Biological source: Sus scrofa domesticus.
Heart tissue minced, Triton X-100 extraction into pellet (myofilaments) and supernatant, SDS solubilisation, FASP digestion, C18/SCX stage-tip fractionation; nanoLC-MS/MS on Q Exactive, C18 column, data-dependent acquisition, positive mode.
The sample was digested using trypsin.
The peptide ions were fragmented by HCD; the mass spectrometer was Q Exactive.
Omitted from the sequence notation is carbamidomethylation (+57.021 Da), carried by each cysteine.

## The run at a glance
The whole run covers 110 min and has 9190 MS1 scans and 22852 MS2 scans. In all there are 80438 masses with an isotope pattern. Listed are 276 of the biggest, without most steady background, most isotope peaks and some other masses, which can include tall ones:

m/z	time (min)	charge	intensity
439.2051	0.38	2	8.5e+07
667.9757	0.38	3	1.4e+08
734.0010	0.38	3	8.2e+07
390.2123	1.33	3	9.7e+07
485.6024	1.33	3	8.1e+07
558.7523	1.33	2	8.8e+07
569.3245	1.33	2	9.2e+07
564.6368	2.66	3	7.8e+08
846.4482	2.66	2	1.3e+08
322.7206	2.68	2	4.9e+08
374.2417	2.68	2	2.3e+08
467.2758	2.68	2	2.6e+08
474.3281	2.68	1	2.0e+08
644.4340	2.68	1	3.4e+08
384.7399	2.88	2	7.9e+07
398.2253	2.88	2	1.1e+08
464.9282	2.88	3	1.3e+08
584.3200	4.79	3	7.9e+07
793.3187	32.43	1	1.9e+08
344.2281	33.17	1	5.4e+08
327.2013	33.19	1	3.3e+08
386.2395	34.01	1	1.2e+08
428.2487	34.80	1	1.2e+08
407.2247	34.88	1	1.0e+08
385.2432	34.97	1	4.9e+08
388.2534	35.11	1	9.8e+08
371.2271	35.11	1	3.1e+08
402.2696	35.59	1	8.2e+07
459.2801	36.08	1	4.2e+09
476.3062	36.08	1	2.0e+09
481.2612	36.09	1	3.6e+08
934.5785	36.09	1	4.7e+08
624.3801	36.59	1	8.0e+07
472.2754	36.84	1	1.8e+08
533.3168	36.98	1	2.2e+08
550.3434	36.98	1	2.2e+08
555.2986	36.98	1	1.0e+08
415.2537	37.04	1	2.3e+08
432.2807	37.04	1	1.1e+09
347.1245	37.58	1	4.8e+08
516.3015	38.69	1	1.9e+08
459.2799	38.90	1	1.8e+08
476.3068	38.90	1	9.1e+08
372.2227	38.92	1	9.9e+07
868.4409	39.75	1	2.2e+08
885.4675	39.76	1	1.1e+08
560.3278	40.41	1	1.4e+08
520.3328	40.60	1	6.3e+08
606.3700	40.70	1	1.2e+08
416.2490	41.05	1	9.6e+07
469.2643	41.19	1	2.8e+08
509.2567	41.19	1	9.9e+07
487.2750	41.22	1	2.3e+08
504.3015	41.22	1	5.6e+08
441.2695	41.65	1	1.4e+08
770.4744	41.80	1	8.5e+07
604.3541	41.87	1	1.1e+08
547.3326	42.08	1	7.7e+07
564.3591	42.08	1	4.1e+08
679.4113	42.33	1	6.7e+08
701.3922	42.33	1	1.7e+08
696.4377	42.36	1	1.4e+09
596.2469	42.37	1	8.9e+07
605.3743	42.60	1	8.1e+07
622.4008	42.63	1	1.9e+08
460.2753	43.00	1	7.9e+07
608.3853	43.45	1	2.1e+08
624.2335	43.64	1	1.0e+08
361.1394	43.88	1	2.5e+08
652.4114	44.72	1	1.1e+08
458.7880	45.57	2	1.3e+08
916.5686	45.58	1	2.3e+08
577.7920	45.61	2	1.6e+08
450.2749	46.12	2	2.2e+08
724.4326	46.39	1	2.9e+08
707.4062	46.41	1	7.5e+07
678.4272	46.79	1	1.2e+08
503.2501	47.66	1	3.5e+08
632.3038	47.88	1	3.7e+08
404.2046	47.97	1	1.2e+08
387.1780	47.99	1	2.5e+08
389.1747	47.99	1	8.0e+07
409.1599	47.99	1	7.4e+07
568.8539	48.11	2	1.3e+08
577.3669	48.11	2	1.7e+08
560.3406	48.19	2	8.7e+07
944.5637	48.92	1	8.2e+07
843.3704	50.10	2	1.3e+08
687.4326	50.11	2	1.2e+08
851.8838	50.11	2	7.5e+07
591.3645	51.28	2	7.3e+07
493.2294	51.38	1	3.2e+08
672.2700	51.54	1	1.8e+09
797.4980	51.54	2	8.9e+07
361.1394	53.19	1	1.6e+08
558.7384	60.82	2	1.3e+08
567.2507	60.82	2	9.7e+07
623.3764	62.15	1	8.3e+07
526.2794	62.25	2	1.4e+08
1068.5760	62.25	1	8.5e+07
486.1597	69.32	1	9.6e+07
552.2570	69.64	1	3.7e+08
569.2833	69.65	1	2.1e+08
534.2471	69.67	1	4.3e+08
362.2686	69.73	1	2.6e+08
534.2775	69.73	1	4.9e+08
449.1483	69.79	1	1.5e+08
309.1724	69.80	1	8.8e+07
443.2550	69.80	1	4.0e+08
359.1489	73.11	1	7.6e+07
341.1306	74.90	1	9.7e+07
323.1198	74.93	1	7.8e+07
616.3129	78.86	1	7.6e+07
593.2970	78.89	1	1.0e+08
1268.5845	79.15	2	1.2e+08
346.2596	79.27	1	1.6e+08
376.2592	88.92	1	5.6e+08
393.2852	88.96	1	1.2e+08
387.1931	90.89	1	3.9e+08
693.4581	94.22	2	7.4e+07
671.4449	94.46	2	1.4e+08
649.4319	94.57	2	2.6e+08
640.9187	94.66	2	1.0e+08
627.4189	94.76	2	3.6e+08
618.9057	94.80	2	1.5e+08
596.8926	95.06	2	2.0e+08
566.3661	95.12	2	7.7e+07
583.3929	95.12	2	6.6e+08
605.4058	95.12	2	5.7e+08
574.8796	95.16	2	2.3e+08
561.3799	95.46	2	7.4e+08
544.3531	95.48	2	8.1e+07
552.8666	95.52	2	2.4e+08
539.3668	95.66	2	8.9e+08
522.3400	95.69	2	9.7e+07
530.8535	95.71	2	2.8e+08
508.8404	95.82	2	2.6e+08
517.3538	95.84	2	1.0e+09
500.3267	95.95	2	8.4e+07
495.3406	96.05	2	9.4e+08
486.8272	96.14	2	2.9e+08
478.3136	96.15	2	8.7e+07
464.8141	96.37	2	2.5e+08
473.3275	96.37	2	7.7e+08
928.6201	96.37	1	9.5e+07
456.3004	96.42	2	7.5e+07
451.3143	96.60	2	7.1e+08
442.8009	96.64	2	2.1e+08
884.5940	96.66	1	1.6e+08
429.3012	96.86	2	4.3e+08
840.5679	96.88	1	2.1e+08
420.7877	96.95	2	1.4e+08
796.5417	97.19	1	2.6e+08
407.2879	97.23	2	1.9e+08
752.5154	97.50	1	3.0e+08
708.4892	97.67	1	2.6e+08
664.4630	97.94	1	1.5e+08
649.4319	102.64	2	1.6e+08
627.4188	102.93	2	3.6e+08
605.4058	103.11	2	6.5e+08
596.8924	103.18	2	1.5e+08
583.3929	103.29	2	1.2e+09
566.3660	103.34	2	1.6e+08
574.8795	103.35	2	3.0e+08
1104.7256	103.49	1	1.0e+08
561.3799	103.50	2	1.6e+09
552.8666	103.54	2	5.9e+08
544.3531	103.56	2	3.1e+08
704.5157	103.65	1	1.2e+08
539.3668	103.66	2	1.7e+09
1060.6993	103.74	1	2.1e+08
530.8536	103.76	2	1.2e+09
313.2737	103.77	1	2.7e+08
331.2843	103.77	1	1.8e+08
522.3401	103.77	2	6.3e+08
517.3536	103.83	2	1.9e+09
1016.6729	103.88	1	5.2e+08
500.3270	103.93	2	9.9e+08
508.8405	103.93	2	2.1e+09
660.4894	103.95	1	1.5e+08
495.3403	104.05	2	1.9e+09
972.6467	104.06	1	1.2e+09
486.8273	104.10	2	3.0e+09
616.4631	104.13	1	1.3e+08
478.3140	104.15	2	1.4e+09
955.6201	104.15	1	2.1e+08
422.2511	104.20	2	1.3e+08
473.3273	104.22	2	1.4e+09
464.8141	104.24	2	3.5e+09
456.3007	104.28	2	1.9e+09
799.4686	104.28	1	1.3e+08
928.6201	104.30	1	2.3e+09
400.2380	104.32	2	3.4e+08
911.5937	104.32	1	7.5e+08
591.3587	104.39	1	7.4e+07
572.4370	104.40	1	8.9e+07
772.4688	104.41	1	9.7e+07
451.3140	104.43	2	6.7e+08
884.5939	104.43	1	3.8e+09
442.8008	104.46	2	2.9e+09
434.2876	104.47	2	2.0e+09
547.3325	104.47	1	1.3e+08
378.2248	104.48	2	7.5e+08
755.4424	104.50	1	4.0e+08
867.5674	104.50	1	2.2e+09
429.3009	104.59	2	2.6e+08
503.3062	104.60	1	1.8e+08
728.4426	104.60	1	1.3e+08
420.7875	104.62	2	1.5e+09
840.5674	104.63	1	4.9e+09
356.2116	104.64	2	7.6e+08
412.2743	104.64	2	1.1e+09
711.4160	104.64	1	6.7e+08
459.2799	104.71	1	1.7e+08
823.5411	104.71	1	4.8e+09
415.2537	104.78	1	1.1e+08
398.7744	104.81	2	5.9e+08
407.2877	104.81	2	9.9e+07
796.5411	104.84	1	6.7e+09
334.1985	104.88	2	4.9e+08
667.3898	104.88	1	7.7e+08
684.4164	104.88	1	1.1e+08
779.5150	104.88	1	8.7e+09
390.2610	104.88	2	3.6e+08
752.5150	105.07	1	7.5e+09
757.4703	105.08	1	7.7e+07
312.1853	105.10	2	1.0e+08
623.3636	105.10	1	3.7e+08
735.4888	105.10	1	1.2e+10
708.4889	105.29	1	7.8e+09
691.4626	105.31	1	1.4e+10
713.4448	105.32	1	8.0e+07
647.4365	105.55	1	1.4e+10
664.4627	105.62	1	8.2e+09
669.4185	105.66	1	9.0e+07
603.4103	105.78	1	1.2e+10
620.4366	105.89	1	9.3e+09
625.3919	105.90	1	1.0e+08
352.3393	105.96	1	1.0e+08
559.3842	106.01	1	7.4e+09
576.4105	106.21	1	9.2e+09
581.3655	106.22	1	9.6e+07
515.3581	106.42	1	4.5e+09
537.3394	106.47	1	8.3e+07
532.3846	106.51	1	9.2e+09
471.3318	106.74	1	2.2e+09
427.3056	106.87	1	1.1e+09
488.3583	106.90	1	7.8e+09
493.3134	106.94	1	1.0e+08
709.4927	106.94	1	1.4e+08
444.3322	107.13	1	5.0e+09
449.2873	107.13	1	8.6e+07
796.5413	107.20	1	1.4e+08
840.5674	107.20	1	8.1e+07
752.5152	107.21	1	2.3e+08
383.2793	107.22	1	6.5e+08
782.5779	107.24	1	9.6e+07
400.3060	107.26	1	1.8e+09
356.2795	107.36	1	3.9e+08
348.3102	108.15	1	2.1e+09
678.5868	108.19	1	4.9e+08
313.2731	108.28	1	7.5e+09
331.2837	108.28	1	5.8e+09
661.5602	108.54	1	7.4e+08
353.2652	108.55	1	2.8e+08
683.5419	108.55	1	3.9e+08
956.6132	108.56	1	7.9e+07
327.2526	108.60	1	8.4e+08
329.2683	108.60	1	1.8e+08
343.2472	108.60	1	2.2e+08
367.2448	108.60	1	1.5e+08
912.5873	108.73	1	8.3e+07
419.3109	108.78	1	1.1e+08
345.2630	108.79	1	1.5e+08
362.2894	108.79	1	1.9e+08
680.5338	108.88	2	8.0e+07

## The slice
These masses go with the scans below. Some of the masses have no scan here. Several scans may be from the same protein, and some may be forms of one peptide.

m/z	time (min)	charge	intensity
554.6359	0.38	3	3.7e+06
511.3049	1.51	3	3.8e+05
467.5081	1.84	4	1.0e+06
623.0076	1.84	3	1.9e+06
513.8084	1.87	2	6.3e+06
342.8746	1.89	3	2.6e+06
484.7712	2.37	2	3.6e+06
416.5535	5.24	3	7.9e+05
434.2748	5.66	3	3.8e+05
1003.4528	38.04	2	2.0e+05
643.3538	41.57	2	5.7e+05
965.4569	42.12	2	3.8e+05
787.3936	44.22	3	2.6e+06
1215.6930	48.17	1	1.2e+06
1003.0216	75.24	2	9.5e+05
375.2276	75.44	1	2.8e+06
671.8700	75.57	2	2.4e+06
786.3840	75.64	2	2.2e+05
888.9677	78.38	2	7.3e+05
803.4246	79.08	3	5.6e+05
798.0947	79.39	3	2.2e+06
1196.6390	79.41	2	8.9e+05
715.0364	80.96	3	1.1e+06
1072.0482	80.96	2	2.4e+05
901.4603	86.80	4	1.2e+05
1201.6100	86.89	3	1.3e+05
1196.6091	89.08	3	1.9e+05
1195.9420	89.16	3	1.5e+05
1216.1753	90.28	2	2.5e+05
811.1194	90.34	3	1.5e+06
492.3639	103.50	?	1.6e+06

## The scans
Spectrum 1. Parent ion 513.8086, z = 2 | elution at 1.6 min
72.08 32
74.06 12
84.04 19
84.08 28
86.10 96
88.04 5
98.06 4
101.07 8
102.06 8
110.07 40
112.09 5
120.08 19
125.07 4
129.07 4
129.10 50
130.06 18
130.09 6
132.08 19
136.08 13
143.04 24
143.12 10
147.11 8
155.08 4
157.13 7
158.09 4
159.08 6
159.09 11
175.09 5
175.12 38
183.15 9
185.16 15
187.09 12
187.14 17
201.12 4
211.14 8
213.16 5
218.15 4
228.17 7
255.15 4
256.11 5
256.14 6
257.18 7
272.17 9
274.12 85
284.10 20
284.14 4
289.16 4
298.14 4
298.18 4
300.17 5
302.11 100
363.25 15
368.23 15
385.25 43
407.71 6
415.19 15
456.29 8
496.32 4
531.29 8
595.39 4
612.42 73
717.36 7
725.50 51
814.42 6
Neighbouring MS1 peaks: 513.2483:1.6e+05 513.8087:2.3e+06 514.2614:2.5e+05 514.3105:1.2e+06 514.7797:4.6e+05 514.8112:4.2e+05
Annotation:
y1 +R 175.12
y3 +PI 385.25
y4^2 +K 257.18
y5 +V 612.42
y6 +L 725.50
y6^2 363.25
y7^2 +W 456.29
b2 +DW 302.11
b3 +L 415.19
y1-NH3 158.09
y3-NH3 368.23
y4-NH3 496.32
y5-NH3 595.39
b2-H2O 284.10
a1 88.04
a2 274.12
internal PI-CO 183.15
internal LV-CO 185.16
internal PI 211.14
internal LV 213.16
internal VK 228.17
internal WL-CO 272.17
internal WL 300.17
imm. V 72.08
imm. K-NH3 84.08
imm. L/I 86.10
imm. R-NH3 112.09
imm. W 159.09
Best hit: DWLVKPIR (near certain)

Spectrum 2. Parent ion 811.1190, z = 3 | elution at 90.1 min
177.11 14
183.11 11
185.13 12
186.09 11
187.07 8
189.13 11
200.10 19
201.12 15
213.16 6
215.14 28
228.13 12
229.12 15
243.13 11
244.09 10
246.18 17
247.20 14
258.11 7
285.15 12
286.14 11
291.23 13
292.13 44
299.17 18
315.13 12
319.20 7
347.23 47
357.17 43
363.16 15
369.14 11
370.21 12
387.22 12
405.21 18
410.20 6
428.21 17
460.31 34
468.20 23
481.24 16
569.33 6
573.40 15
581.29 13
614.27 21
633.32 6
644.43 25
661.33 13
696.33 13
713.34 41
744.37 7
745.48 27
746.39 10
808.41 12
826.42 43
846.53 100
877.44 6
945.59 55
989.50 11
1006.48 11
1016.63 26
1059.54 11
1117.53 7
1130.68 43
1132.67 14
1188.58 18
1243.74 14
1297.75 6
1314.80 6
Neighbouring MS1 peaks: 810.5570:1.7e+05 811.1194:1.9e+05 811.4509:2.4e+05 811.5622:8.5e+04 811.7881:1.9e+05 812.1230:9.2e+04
Annotation:
y2 +VK 246.18
y3 +T 347.23
y4 +L 460.31
y5 +I 573.40
y6 +A 644.43
y7 +T 745.48
y8 +T 846.53
y9 +V 945.59
y10 +A 1016.63
y11 +N 1130.68
y12 +L 1243.74
y13 +A 1314.80
b2 +LD 229.12
b3 +Q 357.17
b4 +A 428.21
b6 +GE 614.27
b7 +V 713.34
b8 +L 826.42
b9 +Y 989.50
b11 +QA 1188.58
y13-NH3 1297.75
b4-H2O 410.20
b5-NH3 468.20
b8-H2O 808.41
a2 201.12
internal AL 185.13
internal NA 186.09
internal GE 187.07
internal QA 200.10
internal VL 213.16
internal LT 215.14
internal LN 228.13
internal DQ 244.09
internal AGE 258.11
internal NAV 285.15
internal GEV 286.14
internal YQ 292.13
internal ALN 299.17
internal DQA 315.13
internal YQA 363.16
internal ALNA 370.21
internal TTAI 387.22
internal LYQ 405.21
Best hit: LDQAGEVLYQALNAVTTAILTVK (near certain)

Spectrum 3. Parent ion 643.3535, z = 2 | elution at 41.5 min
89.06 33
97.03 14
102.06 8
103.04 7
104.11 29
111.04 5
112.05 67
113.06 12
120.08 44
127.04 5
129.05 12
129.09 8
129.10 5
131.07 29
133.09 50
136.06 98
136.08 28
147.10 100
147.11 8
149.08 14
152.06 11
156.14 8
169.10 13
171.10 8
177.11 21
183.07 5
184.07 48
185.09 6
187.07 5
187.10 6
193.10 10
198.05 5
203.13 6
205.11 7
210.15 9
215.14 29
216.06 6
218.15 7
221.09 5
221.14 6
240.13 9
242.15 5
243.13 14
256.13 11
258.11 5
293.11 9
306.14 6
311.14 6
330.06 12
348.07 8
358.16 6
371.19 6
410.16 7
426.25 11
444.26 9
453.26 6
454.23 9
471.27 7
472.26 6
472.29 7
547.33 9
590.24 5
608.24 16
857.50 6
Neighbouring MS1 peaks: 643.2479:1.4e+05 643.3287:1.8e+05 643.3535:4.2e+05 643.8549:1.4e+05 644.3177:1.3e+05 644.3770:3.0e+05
Annotation:
y1 +K 147.11
y2 +A 218.15
y8 857.50
b2 +LE 243.13
b3 +D 358.16
y1-H2O 129.10
a2 215.14
imm. E 102.06
Best hit: LEDAGEIQLVAK (very likely)

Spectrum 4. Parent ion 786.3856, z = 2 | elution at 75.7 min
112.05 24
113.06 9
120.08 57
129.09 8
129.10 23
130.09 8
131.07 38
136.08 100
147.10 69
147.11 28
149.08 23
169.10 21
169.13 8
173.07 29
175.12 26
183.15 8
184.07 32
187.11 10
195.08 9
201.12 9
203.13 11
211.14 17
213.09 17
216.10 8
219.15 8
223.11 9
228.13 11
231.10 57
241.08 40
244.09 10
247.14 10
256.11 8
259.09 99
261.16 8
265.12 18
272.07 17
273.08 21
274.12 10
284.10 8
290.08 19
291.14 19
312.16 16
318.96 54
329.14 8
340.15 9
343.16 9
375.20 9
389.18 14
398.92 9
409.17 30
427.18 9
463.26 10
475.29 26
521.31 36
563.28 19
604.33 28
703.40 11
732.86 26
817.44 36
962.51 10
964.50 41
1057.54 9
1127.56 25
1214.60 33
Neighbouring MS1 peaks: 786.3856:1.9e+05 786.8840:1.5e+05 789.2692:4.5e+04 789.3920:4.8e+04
Annotation:
y1 +K 147.11
y4 +SQL 475.29
y5 +E 604.33
y6 +V 703.40
y7 +N 817.44
y8 +F 964.50
y9 +Y 1127.56
y10 +S 1214.60
b2 +EE 259.09
y1-H2O 129.10
y1-NH3 130.09
b2-H2O 241.08
b3-H2O 340.15
b4-H2O 427.18
a2 231.10
internal VS-H2O 169.10
internal VS 187.11
internal SQ 216.10
internal NVE 343.16
imm. F 120.08
imm. Y 136.08
Best hit: EEVSYFNVESQLK (near certain)

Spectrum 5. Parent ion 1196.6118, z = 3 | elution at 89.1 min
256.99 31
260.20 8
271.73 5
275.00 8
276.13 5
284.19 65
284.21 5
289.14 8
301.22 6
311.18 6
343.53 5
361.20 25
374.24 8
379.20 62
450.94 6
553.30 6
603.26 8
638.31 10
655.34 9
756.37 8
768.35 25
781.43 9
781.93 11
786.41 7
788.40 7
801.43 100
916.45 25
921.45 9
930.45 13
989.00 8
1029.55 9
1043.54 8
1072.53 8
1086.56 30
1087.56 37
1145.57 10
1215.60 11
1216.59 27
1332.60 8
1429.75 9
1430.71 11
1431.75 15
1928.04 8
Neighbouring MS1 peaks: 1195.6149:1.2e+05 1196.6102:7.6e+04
Annotation:
y2 +LK 260.20
y3 +N 374.24
y7 801.43
y8 +D 916.45
y10 +GI 1086.56
y11 +E 1215.60
b6 768.35
y10 M+1 1087.56
y11 M+1 1216.59
Best hit: VMCTYLITSVTSLTEELTITIEGIDPQMANLK isolated at M+3 (very likely)

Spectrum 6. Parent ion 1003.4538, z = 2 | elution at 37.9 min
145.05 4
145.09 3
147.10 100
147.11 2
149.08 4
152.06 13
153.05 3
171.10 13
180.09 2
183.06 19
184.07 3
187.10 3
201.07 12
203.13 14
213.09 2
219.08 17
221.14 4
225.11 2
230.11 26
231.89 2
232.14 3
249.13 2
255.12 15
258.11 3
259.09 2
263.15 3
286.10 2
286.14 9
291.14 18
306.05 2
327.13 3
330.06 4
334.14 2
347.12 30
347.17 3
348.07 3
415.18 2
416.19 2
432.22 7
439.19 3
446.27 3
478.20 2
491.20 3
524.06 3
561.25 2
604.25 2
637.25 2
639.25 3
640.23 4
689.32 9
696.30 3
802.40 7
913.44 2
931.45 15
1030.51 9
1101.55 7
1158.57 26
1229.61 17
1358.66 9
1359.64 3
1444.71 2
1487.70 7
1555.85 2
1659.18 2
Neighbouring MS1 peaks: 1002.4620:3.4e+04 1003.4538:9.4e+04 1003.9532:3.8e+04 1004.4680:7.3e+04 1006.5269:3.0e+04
Annotation:
y2 +GR 232.14
y4 +AE 432.22
y6 +QE 689.32
y7 +I 802.40
y8 +E 931.45
y9 +V 1030.51
y10 +A 1101.55
y11 +G 1158.57
y12 +A 1229.61
y13 +E 1358.66
y14 +E 1487.70
y8-H2O 913.44
b3-H2O 286.10
internal EAG 258.11
Best hit: SSEGGTEEAGAVEIQEAEGR (near certain)

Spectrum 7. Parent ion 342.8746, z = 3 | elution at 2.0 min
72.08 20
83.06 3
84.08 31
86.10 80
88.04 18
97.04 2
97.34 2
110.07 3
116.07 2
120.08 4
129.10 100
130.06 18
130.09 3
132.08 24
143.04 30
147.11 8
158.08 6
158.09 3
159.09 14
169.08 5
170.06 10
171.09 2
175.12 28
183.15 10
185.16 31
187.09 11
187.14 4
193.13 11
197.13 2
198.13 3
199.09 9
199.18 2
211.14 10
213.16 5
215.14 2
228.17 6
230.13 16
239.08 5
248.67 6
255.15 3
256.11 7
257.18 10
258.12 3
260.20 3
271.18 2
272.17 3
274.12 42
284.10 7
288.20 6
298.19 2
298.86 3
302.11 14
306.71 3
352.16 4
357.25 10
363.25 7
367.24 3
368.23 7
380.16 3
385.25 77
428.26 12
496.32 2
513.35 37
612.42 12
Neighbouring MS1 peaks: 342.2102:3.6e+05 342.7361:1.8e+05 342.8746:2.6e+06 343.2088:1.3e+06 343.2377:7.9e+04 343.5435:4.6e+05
Same neutral mass as scan 1, in a different charge state and at about the same time. Shared peaks include that scan's b2, y1, y3, y4^2, y5 and y6^2.
Annotation:
y1 +R 175.12
y2 +I 288.20
y3 +P 385.25
y3^2 193.13
y4 +K 513.35
y4^2 257.18
y5 +V 612.42
y5^2 306.71
y6^2 +L 363.25
b2 +DW 302.11
y1-NH3 158.09
y2-NH3 271.18
y3-H2O 367.24
y3-NH3 368.23
y4-NH3 496.32
y4-NH3^2 248.67
b2-H2O 284.10
a1 88.04
a2 274.12
internal PI-CO 183.15
internal LV-CO 185.16
internal PI 211.14
internal LV 213.16
internal VK 228.17
imm. V 72.08
imm. K-NH3 84.08
imm. L/I 86.10
imm. W 159.09
Best hit: DWLVKPIR (near certain)

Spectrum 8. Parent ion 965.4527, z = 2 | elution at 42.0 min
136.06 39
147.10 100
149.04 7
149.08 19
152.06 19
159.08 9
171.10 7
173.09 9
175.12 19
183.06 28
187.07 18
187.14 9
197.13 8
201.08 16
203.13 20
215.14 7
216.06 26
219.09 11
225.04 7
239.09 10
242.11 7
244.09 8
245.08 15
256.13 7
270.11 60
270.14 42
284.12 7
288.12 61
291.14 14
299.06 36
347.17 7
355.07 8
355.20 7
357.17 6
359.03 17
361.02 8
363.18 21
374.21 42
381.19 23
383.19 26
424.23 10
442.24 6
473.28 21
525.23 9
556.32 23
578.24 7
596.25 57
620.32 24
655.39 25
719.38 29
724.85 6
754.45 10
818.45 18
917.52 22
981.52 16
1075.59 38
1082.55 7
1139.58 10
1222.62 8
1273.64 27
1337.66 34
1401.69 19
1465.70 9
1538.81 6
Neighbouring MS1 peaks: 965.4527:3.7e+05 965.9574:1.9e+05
Annotation:
y1 +R 175.12
y4 +GAA 374.21
y5 +V 473.28
y6 +M[Oxidation] 620.32
y7 +V 719.38
y8 +V 818.45
y9 +Y 981.52
y10 +T 1082.55
y11 +G 1139.58
b2 +DA 187.07
b3 +T 288.12
y6-CH4SO 556.32
y7-CH4SO 655.39
y8-CH4SO 754.45
y9-CH4SO 917.52
y11-CH4SO 1075.59
y12-CH4SO 1222.62
y13-CH4SO 1337.66
b3-H2O 270.11
b4-H2O 383.19
a2 159.08
internal LQD 357.17
Best hit: DATLQDM[Oxidation]GTYVVM[Oxidation]VGAAR (near certain)

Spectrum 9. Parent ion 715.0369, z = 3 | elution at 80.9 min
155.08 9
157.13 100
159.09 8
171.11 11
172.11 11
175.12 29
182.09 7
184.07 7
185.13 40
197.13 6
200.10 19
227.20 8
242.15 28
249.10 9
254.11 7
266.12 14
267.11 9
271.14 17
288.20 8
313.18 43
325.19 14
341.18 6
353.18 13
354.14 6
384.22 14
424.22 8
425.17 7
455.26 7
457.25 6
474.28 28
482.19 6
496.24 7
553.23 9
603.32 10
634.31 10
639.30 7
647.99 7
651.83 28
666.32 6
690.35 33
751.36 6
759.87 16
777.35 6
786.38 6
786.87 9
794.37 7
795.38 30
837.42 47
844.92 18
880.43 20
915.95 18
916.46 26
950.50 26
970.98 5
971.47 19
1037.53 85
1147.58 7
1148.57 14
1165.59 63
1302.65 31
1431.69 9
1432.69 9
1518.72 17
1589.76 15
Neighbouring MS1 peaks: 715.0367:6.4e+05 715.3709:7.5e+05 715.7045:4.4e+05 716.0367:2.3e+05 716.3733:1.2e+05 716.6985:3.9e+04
Annotation:
y1 +R 175.12
y2 +L 288.20
y3 +W 474.28
y4 +E 603.32
y5 +S 690.35
y6 +F 837.42
y7 +L 950.50
y8 +S 1037.53
y9 +Q 1165.59
y10 +H 1302.65
y10^2 651.83
y11 +E 1431.69
y12 +S 1518.72
y12^2 759.87
y13 +A 1589.76
y13^2 795.38
y14^2 +V 844.92
y15^2 +A 880.43
y16^2 +A 915.95
b2 +AL 185.13
b3 +Q 313.18
b4 +A 384.22
b5 +A 455.26
y3-NH3 457.25
y9-H2O 1147.58
y9-NH3 1148.57
y12-NH3^2 751.36
y13-H2O^2 786.38
y13-NH3^2 786.87
y17-H2O^2 970.98
y17-NH3^2 971.47
a2 157.13
internal AV 171.11
internal QA-CO 172.11
internal QA 200.10
internal LQ 242.15
internal EH-H2O 249.10
internal HQ 266.12
internal EH 267.11
internal QAA 271.14
internal SEH 354.14
internal ASEH 425.17
internal SEHQ 482.19
imm. W 159.09
y16^2 M+1 916.46
y11 M+1 1432.69
Best hit: ALQAAVASEHQSLFSEWLR (near certain)

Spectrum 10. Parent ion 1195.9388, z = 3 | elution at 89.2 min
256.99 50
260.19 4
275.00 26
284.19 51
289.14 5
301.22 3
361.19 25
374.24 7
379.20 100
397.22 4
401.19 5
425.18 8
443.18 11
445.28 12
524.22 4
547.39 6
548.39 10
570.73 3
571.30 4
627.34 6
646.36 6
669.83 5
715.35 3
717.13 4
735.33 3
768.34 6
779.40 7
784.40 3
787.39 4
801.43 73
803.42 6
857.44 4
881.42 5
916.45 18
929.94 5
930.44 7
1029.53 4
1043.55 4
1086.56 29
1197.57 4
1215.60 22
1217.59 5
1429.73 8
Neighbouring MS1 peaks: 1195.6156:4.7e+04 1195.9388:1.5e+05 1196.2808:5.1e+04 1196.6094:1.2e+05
Annotation:
y2 +LK 260.19
y3 +N 374.24
y4 +A 445.28
y7 +PQM 801.43
y8 +D 916.45
y9 +I 1029.53
y10 +G 1086.56
y11 +E 1215.60
y13 +TI 1429.73
b6 768.34
b7 +I 881.42
y7-NH3 784.40
Best hit: VMCTYLITSVTSLTEELTITIEGIDPQMANLK isolated at M+1 (very likely)

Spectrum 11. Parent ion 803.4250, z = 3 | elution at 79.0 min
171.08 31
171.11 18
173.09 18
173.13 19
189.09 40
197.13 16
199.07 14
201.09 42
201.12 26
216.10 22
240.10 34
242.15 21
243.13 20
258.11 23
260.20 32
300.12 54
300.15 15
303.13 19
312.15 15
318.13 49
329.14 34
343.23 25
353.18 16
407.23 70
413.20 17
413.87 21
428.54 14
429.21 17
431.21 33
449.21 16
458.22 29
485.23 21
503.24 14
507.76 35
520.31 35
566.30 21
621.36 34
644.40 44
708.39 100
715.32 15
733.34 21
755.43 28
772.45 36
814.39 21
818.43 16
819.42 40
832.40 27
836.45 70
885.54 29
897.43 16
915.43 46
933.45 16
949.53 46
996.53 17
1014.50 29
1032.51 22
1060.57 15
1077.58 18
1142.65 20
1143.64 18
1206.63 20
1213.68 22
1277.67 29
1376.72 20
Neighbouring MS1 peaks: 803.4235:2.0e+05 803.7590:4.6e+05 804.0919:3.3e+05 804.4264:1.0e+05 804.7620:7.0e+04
Annotation:
y2 +LK 260.20
y3 +M[Oxidation] 407.23
y4 +I 520.31
y5 +T 621.36
y6 +S 708.39
y7 +Q 836.45
y8 +L 949.53
y9 +Q 1077.58
y10 +E 1206.63
y11 +A 1277.67
b2 +TS 189.09
b3 +E 318.13
b4 +L 431.21
b8 832.40
b9 +T 933.45
b10 +V 1032.51
y3-CH4SO 343.23
y6-CH4SO 644.40
y7-CH4SO 772.45
y7-H2O 818.43
y7-NH3 819.42
y8-CH4SO 885.54
y9-NH3 1060.57
b2-H2O 171.08
b3-H2O 300.12
b4-H2O 413.20
b7-H2O 715.32
b8-H2O 814.39
b9-H2O 915.43
b10-H2O 1014.50
internal VA 171.11
internal AE-CO 173.09
internal LS-CO 173.13
internal AE 201.09
internal LS 201.12
internal SQ 216.10
internal EQ-H2O 240.10
internal QL 242.15
internal EL 243.13
internal EQ 258.11
internal VAE 300.15
internal SSQ 303.13
internal AEQ 329.14
Best hit: TSELSSQVTVVAEQLQSTIM[Oxidation]LK (near certain)

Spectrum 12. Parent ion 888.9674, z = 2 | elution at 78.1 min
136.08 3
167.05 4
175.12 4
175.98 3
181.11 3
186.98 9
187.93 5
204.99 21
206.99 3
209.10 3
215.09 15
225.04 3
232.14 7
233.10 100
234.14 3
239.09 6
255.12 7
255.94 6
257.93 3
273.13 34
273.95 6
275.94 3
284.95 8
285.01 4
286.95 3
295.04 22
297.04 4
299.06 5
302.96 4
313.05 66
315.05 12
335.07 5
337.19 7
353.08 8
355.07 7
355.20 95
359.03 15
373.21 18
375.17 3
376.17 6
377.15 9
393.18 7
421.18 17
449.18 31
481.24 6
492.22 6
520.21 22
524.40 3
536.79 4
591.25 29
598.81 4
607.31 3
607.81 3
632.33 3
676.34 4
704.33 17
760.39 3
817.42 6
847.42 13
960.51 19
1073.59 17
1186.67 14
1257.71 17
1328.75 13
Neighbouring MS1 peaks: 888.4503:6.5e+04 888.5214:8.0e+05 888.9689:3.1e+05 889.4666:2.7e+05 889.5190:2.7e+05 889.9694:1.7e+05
Annotation:
y1 +R 175.12
y2 +G 232.14
y6 632.33
y7 +Q 760.39
y8 +S 847.42
y9 +L 960.51
y10 +I 1073.59
y11 +L 1186.67
y12 +A 1257.71
y13 +A 1328.75
b4 449.18
b5 +A 520.21
b6 +A 591.25
b7 +L 704.33
b8 +I 817.42
b12-H2O^2 607.81
a4 421.18
a5 492.22
a7 676.34
Best hit: [Gln->pyro-Glu]-QEAHAALILSQSLAEGR (near certain)

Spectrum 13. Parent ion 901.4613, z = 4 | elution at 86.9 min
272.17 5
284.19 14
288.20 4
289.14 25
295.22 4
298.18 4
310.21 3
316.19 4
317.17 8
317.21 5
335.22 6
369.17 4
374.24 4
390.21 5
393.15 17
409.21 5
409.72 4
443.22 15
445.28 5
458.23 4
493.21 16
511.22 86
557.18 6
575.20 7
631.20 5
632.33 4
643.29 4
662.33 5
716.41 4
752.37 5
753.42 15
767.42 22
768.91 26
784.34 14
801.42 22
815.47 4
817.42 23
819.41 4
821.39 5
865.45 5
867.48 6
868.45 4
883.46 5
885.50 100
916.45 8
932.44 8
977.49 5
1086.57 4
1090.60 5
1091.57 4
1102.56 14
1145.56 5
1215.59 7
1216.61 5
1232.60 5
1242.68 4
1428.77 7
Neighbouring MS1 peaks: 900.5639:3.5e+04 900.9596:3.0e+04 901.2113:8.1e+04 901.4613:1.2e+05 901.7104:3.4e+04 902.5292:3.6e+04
Annotation:
y3 +NLK 374.24
y4 +A 445.28
y7 +PQM 801.42
y8 +D 916.45
y10 +GI 1086.57
y11 +E 1215.59
b6 784.34
Best hit: VM[Oxidation]CTYLITSVTSLTEELTITIEGIDPQMANLK isolated at M+2 (toss-up); alternatively VMCTYLITSVTSLTEELTITIEGIDPQM[Oxidation]ANLK isolated at M+2 (long shot)
The fragments leave the site open.

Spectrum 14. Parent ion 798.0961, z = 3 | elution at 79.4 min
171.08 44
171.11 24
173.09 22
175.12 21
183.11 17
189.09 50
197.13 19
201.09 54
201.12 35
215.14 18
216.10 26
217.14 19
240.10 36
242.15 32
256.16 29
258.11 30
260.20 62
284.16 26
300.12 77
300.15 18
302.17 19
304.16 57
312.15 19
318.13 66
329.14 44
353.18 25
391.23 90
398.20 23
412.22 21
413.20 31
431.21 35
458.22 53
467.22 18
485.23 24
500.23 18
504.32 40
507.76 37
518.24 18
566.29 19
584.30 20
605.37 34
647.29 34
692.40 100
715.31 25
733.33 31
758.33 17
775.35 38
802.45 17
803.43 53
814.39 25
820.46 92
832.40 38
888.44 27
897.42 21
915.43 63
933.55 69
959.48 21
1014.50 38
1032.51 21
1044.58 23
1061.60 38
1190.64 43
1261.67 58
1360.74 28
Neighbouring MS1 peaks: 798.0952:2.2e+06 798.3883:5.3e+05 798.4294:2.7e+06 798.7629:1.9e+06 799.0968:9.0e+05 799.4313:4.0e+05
Against scan 11, this peptide measures about 15.99 Da lighter. Shared peaks include that scan's b2, b3, b4, b8, b10 and y2. Shifted by that mass: that scan's y3 to 391.23, y4 to 504.32, y5 to 605.37, y6 to 692.40, y7 to 820.46.
Annotation:
y2 +LK 260.20
y3 +M 391.23
y4 +I 504.32
y5 +T 605.37
y6 +S 692.40
y7 +Q 820.46
y9 +QL 1061.60
y10 +E 1190.64
y11 +A 1261.67
y12 +V 1360.74
b2 +TS 189.09
b3 +E 318.13
b4 +L 431.21
b5 +S 518.24
b7 +SQ 733.33
b8 +V 832.40
b10 +TV 1032.51
y7-H2O 802.45
y7-NH3 803.43
b2-H2O 171.08
b3-H2O 300.12
b4-H2O 413.20
b8-H2O 814.39
b9-H2O 915.43
b10-H2O 1014.50
internal VA 171.11
internal AE-CO 173.09
internal LS-H2O 183.11
internal TI-H2O 197.13
internal AE 201.09
internal LS 201.12
internal TI 215.14
internal SQ 216.10
internal EQ-H2O 240.10
internal QL 242.15
internal EQ 258.11
internal STI-H2O 284.16
internal VAE 300.15
internal STI 302.17
internal AEQ 329.14
Best hit: TSELSSQVTVVAEQLQSTIMLK (near certain)

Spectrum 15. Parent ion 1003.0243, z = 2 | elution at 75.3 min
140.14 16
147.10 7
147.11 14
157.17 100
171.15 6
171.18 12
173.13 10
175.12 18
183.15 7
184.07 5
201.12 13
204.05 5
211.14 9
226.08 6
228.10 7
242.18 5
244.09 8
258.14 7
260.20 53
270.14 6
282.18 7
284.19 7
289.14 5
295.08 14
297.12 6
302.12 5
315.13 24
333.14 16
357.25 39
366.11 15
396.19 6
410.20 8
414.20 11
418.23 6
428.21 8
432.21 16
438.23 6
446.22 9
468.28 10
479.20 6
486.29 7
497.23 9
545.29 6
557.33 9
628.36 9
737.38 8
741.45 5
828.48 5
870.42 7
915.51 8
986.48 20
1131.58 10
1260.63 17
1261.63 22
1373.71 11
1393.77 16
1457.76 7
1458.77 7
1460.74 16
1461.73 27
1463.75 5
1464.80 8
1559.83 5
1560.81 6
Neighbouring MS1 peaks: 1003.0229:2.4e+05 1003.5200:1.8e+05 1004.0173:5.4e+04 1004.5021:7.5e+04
Annotation:
y1 +K 147.11
y2 +L 260.20
y3 +P 357.25
y4 +E 486.29
y5 +A 557.33
y6 +A 628.36
y7 +L 741.45
y8 +S 828.48
y9 +S 915.51
y11 +ES 1131.58
y12 +E 1260.63
y13 +I 1373.71
y14 +S 1460.74
y15 +V 1559.83
b2 +IS 201.12
b5 +SSA 446.22
b6 +V 545.29
y2-H2O 242.18
y4-H2O 468.28
b3-H2O 270.14
b5-H2O 428.21
a2 173.13
a5 418.23
internal SAV 258.14
internal SSSA 333.14
y12 M+1 1261.63
Best hit: ISSSAVSIEESSSLAAEPLK (near certain)

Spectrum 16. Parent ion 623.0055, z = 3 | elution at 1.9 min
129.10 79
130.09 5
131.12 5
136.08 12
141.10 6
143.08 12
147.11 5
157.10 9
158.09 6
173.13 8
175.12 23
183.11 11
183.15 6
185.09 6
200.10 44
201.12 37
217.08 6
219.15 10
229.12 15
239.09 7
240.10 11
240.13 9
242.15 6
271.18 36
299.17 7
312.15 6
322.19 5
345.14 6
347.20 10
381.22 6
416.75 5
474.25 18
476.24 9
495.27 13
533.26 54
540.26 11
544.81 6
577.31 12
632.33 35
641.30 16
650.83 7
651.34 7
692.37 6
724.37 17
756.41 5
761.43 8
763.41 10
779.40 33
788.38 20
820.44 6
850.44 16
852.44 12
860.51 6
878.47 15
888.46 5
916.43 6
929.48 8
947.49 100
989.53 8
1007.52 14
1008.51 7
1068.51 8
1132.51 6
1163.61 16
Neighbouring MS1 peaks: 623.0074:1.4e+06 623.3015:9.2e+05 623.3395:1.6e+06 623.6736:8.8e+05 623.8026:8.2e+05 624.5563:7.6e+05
Annotation:
y1 +R 175.12
y3 +TA 347.20
y4 +E 476.24
y5 +G 533.26
y6 +V 632.33
y7 +F 779.40
y8 +V 878.47
y9 +E 1007.52
y11 +GV 1163.61
y12^2 +H 650.83
b2 +VE 229.12
b7 761.43
b7^2 381.22
b8 +V 860.51
b9 +E 989.53
b9^2 495.27
b10^2 +V 544.81
y1-NH3 158.09
a2 201.12
y12^2 M+1 651.34
Best hit: VEKPLHGVEVFVGETAR (near certain)

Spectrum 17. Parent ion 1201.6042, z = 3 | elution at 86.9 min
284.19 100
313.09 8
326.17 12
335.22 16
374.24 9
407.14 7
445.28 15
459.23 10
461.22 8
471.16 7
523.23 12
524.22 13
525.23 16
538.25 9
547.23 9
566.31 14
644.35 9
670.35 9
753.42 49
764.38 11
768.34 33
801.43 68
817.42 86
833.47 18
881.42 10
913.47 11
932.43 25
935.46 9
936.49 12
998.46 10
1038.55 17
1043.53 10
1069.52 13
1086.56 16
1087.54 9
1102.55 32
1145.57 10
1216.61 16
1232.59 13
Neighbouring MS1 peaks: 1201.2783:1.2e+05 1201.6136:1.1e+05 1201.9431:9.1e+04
Annotation:
y3 +NLK 374.24
y4 +A 445.28
y7 +PQM[Oxidation] 817.42
y8 +D 932.43
y10 +GI 1102.55
b6 768.34
b7 +I 881.42
b9 +TS 1069.52
y7-CH4SO 753.42
y10-CH4SO 1038.55
internal IDP 326.17
Best hit: VMCTYLITSVTSLTEELTITIEGIDPQM[Oxidation]ANLK isolated at M+2 (likely); alternatively VMCTYLITSVTSLTEELTITIEGIDP[Oxidation]QMANLK isolated at M+2 (long shot)
The fragments leave the site open.

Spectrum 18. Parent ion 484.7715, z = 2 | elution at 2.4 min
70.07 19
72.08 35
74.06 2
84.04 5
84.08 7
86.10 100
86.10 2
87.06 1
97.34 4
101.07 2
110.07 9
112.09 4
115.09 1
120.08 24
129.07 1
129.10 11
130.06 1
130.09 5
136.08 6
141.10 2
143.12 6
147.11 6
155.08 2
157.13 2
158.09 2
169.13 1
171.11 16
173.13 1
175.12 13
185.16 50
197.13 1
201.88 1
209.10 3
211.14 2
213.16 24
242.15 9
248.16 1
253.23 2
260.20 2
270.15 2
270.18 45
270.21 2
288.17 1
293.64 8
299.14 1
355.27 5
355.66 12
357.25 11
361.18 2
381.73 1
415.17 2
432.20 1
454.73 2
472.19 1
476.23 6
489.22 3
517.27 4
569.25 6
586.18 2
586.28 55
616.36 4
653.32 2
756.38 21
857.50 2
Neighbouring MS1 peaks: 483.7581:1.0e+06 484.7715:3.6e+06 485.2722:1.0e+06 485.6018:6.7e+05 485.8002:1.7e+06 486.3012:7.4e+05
Annotation:
y1 +R 175.12
y3 +PC 432.20
y4 +G 489.22
y5 +P 586.28
y5^2 293.64
y7 +GL 756.38
b2 +VI 213.16
b3 +G 270.18
y1-NH3 158.09
y3-NH3 415.17
y4-NH3 472.19
y5-NH3 569.25
a2 185.16
internal IG-CO 143.12
internal PG 155.08
internal IG 171.11
internal LP 211.14
imm. P 70.07
imm. V 72.08
imm. L/I 86.10
imm. R-NH3 112.09
Best hit: VIGLPGPCR (near certain)

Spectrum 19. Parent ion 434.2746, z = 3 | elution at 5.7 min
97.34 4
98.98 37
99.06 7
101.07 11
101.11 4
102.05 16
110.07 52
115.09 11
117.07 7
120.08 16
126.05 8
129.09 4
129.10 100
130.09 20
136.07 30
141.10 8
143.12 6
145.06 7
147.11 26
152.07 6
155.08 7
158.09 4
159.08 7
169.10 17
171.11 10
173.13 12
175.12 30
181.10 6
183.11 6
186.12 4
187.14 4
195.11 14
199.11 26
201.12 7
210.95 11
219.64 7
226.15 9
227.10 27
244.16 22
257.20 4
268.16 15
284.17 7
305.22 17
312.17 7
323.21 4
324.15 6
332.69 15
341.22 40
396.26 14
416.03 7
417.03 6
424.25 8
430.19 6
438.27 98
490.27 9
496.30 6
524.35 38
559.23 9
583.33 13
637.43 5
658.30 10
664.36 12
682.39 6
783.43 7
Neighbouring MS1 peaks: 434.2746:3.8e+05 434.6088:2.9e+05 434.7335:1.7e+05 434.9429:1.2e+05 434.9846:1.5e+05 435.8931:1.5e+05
Annotation:
y1 +K 147.11
y2 +P 244.16
y3 +P 341.22
y3^2 171.11
y4 +P 438.27
y4^2 219.64
y6 +PE 664.36
y6^2 332.69
b6 637.43
y1-H2O 129.10
y1-NH3 130.09
y2-H2O 226.15
y3-H2O 323.21
internal PAV 268.16
internal PEP 324.15
internal KPAV 396.26
imm. K 101.11
imm. E 102.05
Best hit: IKKPAVPEPPPK (very likely)

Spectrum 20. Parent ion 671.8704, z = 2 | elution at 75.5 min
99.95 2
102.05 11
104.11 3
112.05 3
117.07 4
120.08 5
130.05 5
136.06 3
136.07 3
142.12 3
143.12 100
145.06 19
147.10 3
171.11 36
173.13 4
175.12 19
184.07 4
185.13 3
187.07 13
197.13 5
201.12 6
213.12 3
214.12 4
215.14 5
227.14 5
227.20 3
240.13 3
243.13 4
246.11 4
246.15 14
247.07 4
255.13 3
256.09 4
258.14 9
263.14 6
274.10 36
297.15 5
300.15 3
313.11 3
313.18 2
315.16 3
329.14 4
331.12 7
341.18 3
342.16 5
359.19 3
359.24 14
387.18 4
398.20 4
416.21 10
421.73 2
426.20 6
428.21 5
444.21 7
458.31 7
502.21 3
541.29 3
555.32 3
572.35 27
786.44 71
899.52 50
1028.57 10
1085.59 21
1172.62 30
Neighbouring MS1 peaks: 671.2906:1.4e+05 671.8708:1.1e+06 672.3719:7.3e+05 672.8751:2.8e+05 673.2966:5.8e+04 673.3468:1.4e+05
Annotation:
y1 +R 175.12
y2 +A 246.15
y3 +I 359.24
y4 +V 458.31
y5 +N 572.35
y7 +DV 786.44
y8 +I 899.52
y9 +E 1028.57
y10 +G 1085.59
y11 +S 1172.62
b2 +GI 171.11
b3 +S 258.14
b4 +G 315.16
b5 +E 444.21
y5-NH3 555.32
b3-H2O 240.13
b4-H2O 297.15
b5-H2O 426.20
a2 143.12
a5 416.21
internal SG-CO 117.07
internal SG 145.06
internal IS-CO 173.13
internal IA 185.13
internal GE 187.07
internal IS 201.12
internal VN 214.12
internal EI-CO 215.14
internal EI 243.13
internal SGE-H2O 256.09
internal SGE 274.10
internal GEI 300.15
internal VNV 313.18
internal DVN 329.14
internal ISGE 387.18
internal DVNV 428.21
imm. E 102.05
Best hit: GISGEIDVNVIAR (near certain)

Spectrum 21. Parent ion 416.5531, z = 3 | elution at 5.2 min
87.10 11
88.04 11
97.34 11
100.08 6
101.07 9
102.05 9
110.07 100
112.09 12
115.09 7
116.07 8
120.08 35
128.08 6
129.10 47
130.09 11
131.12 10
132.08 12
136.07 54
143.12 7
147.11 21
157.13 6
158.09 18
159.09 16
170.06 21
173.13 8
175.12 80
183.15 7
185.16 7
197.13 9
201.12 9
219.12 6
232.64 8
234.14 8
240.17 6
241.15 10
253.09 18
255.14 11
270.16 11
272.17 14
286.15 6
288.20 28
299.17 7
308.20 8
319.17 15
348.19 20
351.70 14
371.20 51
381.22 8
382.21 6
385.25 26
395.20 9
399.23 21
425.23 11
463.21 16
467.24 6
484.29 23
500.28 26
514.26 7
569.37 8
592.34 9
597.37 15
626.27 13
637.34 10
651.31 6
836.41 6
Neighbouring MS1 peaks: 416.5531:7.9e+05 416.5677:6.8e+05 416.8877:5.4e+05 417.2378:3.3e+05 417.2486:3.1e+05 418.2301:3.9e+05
Annotation:
y1 +K 147.11
y2 +S 234.14
y4 +GG 348.19
y5 +D 463.21
y6 +Y 626.27
y8 +PL 836.41
y9^2 +P 467.24
b2^2 +WK 158.09
b4^2 +PP 255.14
y1-H2O 129.10
y1-NH3 130.09
b3-NH3 395.20
internal PPL 308.20
imm. D 88.04
imm. Y 136.07
imm. W 159.09
Best hit: WKPPLYDGGSK (near certain)

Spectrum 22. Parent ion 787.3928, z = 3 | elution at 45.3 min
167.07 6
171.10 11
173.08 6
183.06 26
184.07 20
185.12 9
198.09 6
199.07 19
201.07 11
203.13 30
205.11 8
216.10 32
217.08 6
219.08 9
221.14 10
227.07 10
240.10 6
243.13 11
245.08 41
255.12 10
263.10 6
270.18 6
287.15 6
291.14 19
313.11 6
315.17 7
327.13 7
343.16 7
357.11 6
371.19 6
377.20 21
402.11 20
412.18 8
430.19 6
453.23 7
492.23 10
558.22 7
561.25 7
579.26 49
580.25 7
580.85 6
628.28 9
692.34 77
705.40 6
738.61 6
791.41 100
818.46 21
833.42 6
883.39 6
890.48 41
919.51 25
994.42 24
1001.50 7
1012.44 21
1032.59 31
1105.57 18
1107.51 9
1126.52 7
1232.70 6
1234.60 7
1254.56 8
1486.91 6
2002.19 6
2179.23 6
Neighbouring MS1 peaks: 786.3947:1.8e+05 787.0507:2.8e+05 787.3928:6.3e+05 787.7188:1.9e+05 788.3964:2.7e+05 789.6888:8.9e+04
Annotation:
y3 +TEK 377.20
y4 +D 492.23
y5 +S 579.26
y6 +L 692.34
y7 +V 791.41
y8 +V 890.48
y10 +SQ 1105.57
y11 +E 1234.60
y17^2 1001.50
b2 +ED 245.08
b7 883.39
b8 +E 1012.44
b10 +LE 1254.56
y5-H2O 561.25
b2-H2O 227.07
b4-H2O 453.23
b8-H2O 994.42
b9-H2O 1107.51
a2 217.08
internal SQ-H2O 198.09
internal SQ 216.10
internal EL 243.13
internal SQV 315.17
internal QEL 371.19
Best hit: EDILM[Oxidation]HQELESQVVLSDTEK isolated at M+1 (very likely)

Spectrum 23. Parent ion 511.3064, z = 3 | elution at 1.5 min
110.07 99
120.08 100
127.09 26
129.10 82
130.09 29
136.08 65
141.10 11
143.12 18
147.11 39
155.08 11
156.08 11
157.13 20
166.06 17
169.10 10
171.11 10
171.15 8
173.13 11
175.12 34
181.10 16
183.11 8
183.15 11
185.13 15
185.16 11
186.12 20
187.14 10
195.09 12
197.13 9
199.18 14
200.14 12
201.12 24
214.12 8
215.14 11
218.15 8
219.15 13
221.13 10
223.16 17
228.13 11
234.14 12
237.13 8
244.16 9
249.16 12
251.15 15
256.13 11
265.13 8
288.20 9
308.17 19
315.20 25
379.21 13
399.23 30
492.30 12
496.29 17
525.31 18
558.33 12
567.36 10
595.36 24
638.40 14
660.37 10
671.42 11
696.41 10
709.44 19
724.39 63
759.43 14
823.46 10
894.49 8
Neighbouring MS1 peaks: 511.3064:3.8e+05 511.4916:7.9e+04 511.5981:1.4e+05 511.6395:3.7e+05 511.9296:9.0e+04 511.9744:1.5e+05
Annotation:
y1 +K 147.11
y2 +A 218.15
y5 +GHL 525.31
y6 +L 638.40
y7 +A 709.44
b3 +RIE 399.23
b4 +P 496.29
b5 +V 595.36
b6 +E 724.39
b7 +V 823.46
b8 +A 894.49
y1-H2O 129.10
y1-NH3 130.09
y2-H2O 200.14
y2-NH3 201.12
y11-H2O^2 558.33
b2-NH3^2 127.09
a5 567.36
internal LGH 308.17
internal ALGH 379.21
imm. H 110.07
Best hit: RIEPVEVALGHLAK (very likely)

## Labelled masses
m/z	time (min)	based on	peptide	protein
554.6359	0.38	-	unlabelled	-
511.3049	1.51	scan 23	RIEPVEVALGHLAK	Titin (A0A8D0P1X1)
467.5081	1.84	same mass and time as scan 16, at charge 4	VEKPLHGVEVFVGETAR	Titin (A0A8D0P1X1)
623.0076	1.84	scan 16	VEKPLHGVEVFVGETAR	Titin (A0A8D0P1X1)
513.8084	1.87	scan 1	DWLVKPIR	Titin (A0A8D0P1X1)
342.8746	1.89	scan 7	DWLVKPIR	Titin (A0A8D0P1X1)
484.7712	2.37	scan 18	VIGLPGPCR	Titin (A0A8D0P1X1)
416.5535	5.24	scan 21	WKPPLYDGGSK	Titin (A0A8D0P1X1)
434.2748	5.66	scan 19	IKKPAVPEPPPK	Titin (A0A8D0P1X1)
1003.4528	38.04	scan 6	SSEGGTEEAGAVEIQEAEGR	Titin (A0A8D0P1X1)
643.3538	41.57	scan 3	LEDAGEIQLVAK	Titin (A0A8D0P1X1)
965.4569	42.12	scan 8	DATLQDM[Oxidation]GTYVVM[Oxidation]VGAAR	Titin (A0A8D0P1X1)
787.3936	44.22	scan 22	EDILM[Oxidation]HQELESQVVLSDTEK isolated at M+1	Titin (A0A8D0P1X1)
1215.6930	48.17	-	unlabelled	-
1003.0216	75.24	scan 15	ISSSAVSIEESSSLAAEPLK	Titin (A0A8D0P1X1)
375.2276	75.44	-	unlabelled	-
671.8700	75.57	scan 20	GISGEIDVNVIAR	Titin (A0A8D0P1X1)
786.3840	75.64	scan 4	EEVSYFNVESQLK	Titin (A0A8D0P1X1)
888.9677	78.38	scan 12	[Gln->pyro-Glu]-QEAHAALILSQSLAEGR	Titin (A0A8D0P1X1)
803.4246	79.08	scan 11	TSELSSQVTVVAEQLQSTIM[Oxidation]LK	Titin (A0A8D0P1X1)
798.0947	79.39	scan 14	TSELSSQVTVVAEQLQSTIMLK	Titin (A0A8D0P1X1)
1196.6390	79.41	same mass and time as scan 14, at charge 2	TSELSSQVTVVAEQLQSTIMLK	Titin (A0A8D0P1X1)
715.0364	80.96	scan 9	ALQAAVASEHQSLFSEWLR	Titin (A0A8D0P1X1)
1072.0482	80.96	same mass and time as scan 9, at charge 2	ALQAAVASEHQSLFSEWLR	Titin (A0A8D0P1X1)
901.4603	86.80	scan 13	VM[Oxidation]CTYLITSVTSLTEELTITIEGIDPQMANLK isolated at M+2 (only a guess)	Titin (A0A8D0P1X1), if the peptide is right
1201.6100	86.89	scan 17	VMCTYLITSVTSLTEELTITIEGIDPQM[Oxidation]ANLK isolated at M+2 (site uncertain)	Titin (A0A8D0P1X1)
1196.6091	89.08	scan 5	VMCTYLITSVTSLTEELTITIEGIDPQMANLK isolated at M+3	Titin (A0A8D0P1X1)
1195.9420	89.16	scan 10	VMCTYLITSVTSLTEELTITIEGIDPQMANLK isolated at M+1	Titin (A0A8D0P1X1)
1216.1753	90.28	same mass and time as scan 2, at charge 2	LDQAGEVLYQALNAVTTAILTVK	Titin (A0A8D0P1X1)
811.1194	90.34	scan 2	LDQAGEVLYQALNAVTTAILTVK	Titin (A0A8D0P1X1)
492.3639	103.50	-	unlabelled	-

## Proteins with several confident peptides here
- Scans 1, 2, 3, 4, 5, 6, 7, 8, 9, 10, 11, 12, 14, 15, 16, 17, 18, 19, 20, 21, 22 and 23: 18 peptides of Titin (A0A8D0P1X1). These scans cover residues 3854-3875, 3920-3959, 4012-4028, 4151-4169, 4188-4219, 4280-4292, 4321-4340, 4446-4459, 4579-4590, 4914-4921, 5068-5090, 5361-5377, 5867-5878, 6220-6237, 7083-7095, 8084-8092 and 8208-8218 of its 27034 residues. Scan 13 may belong here too.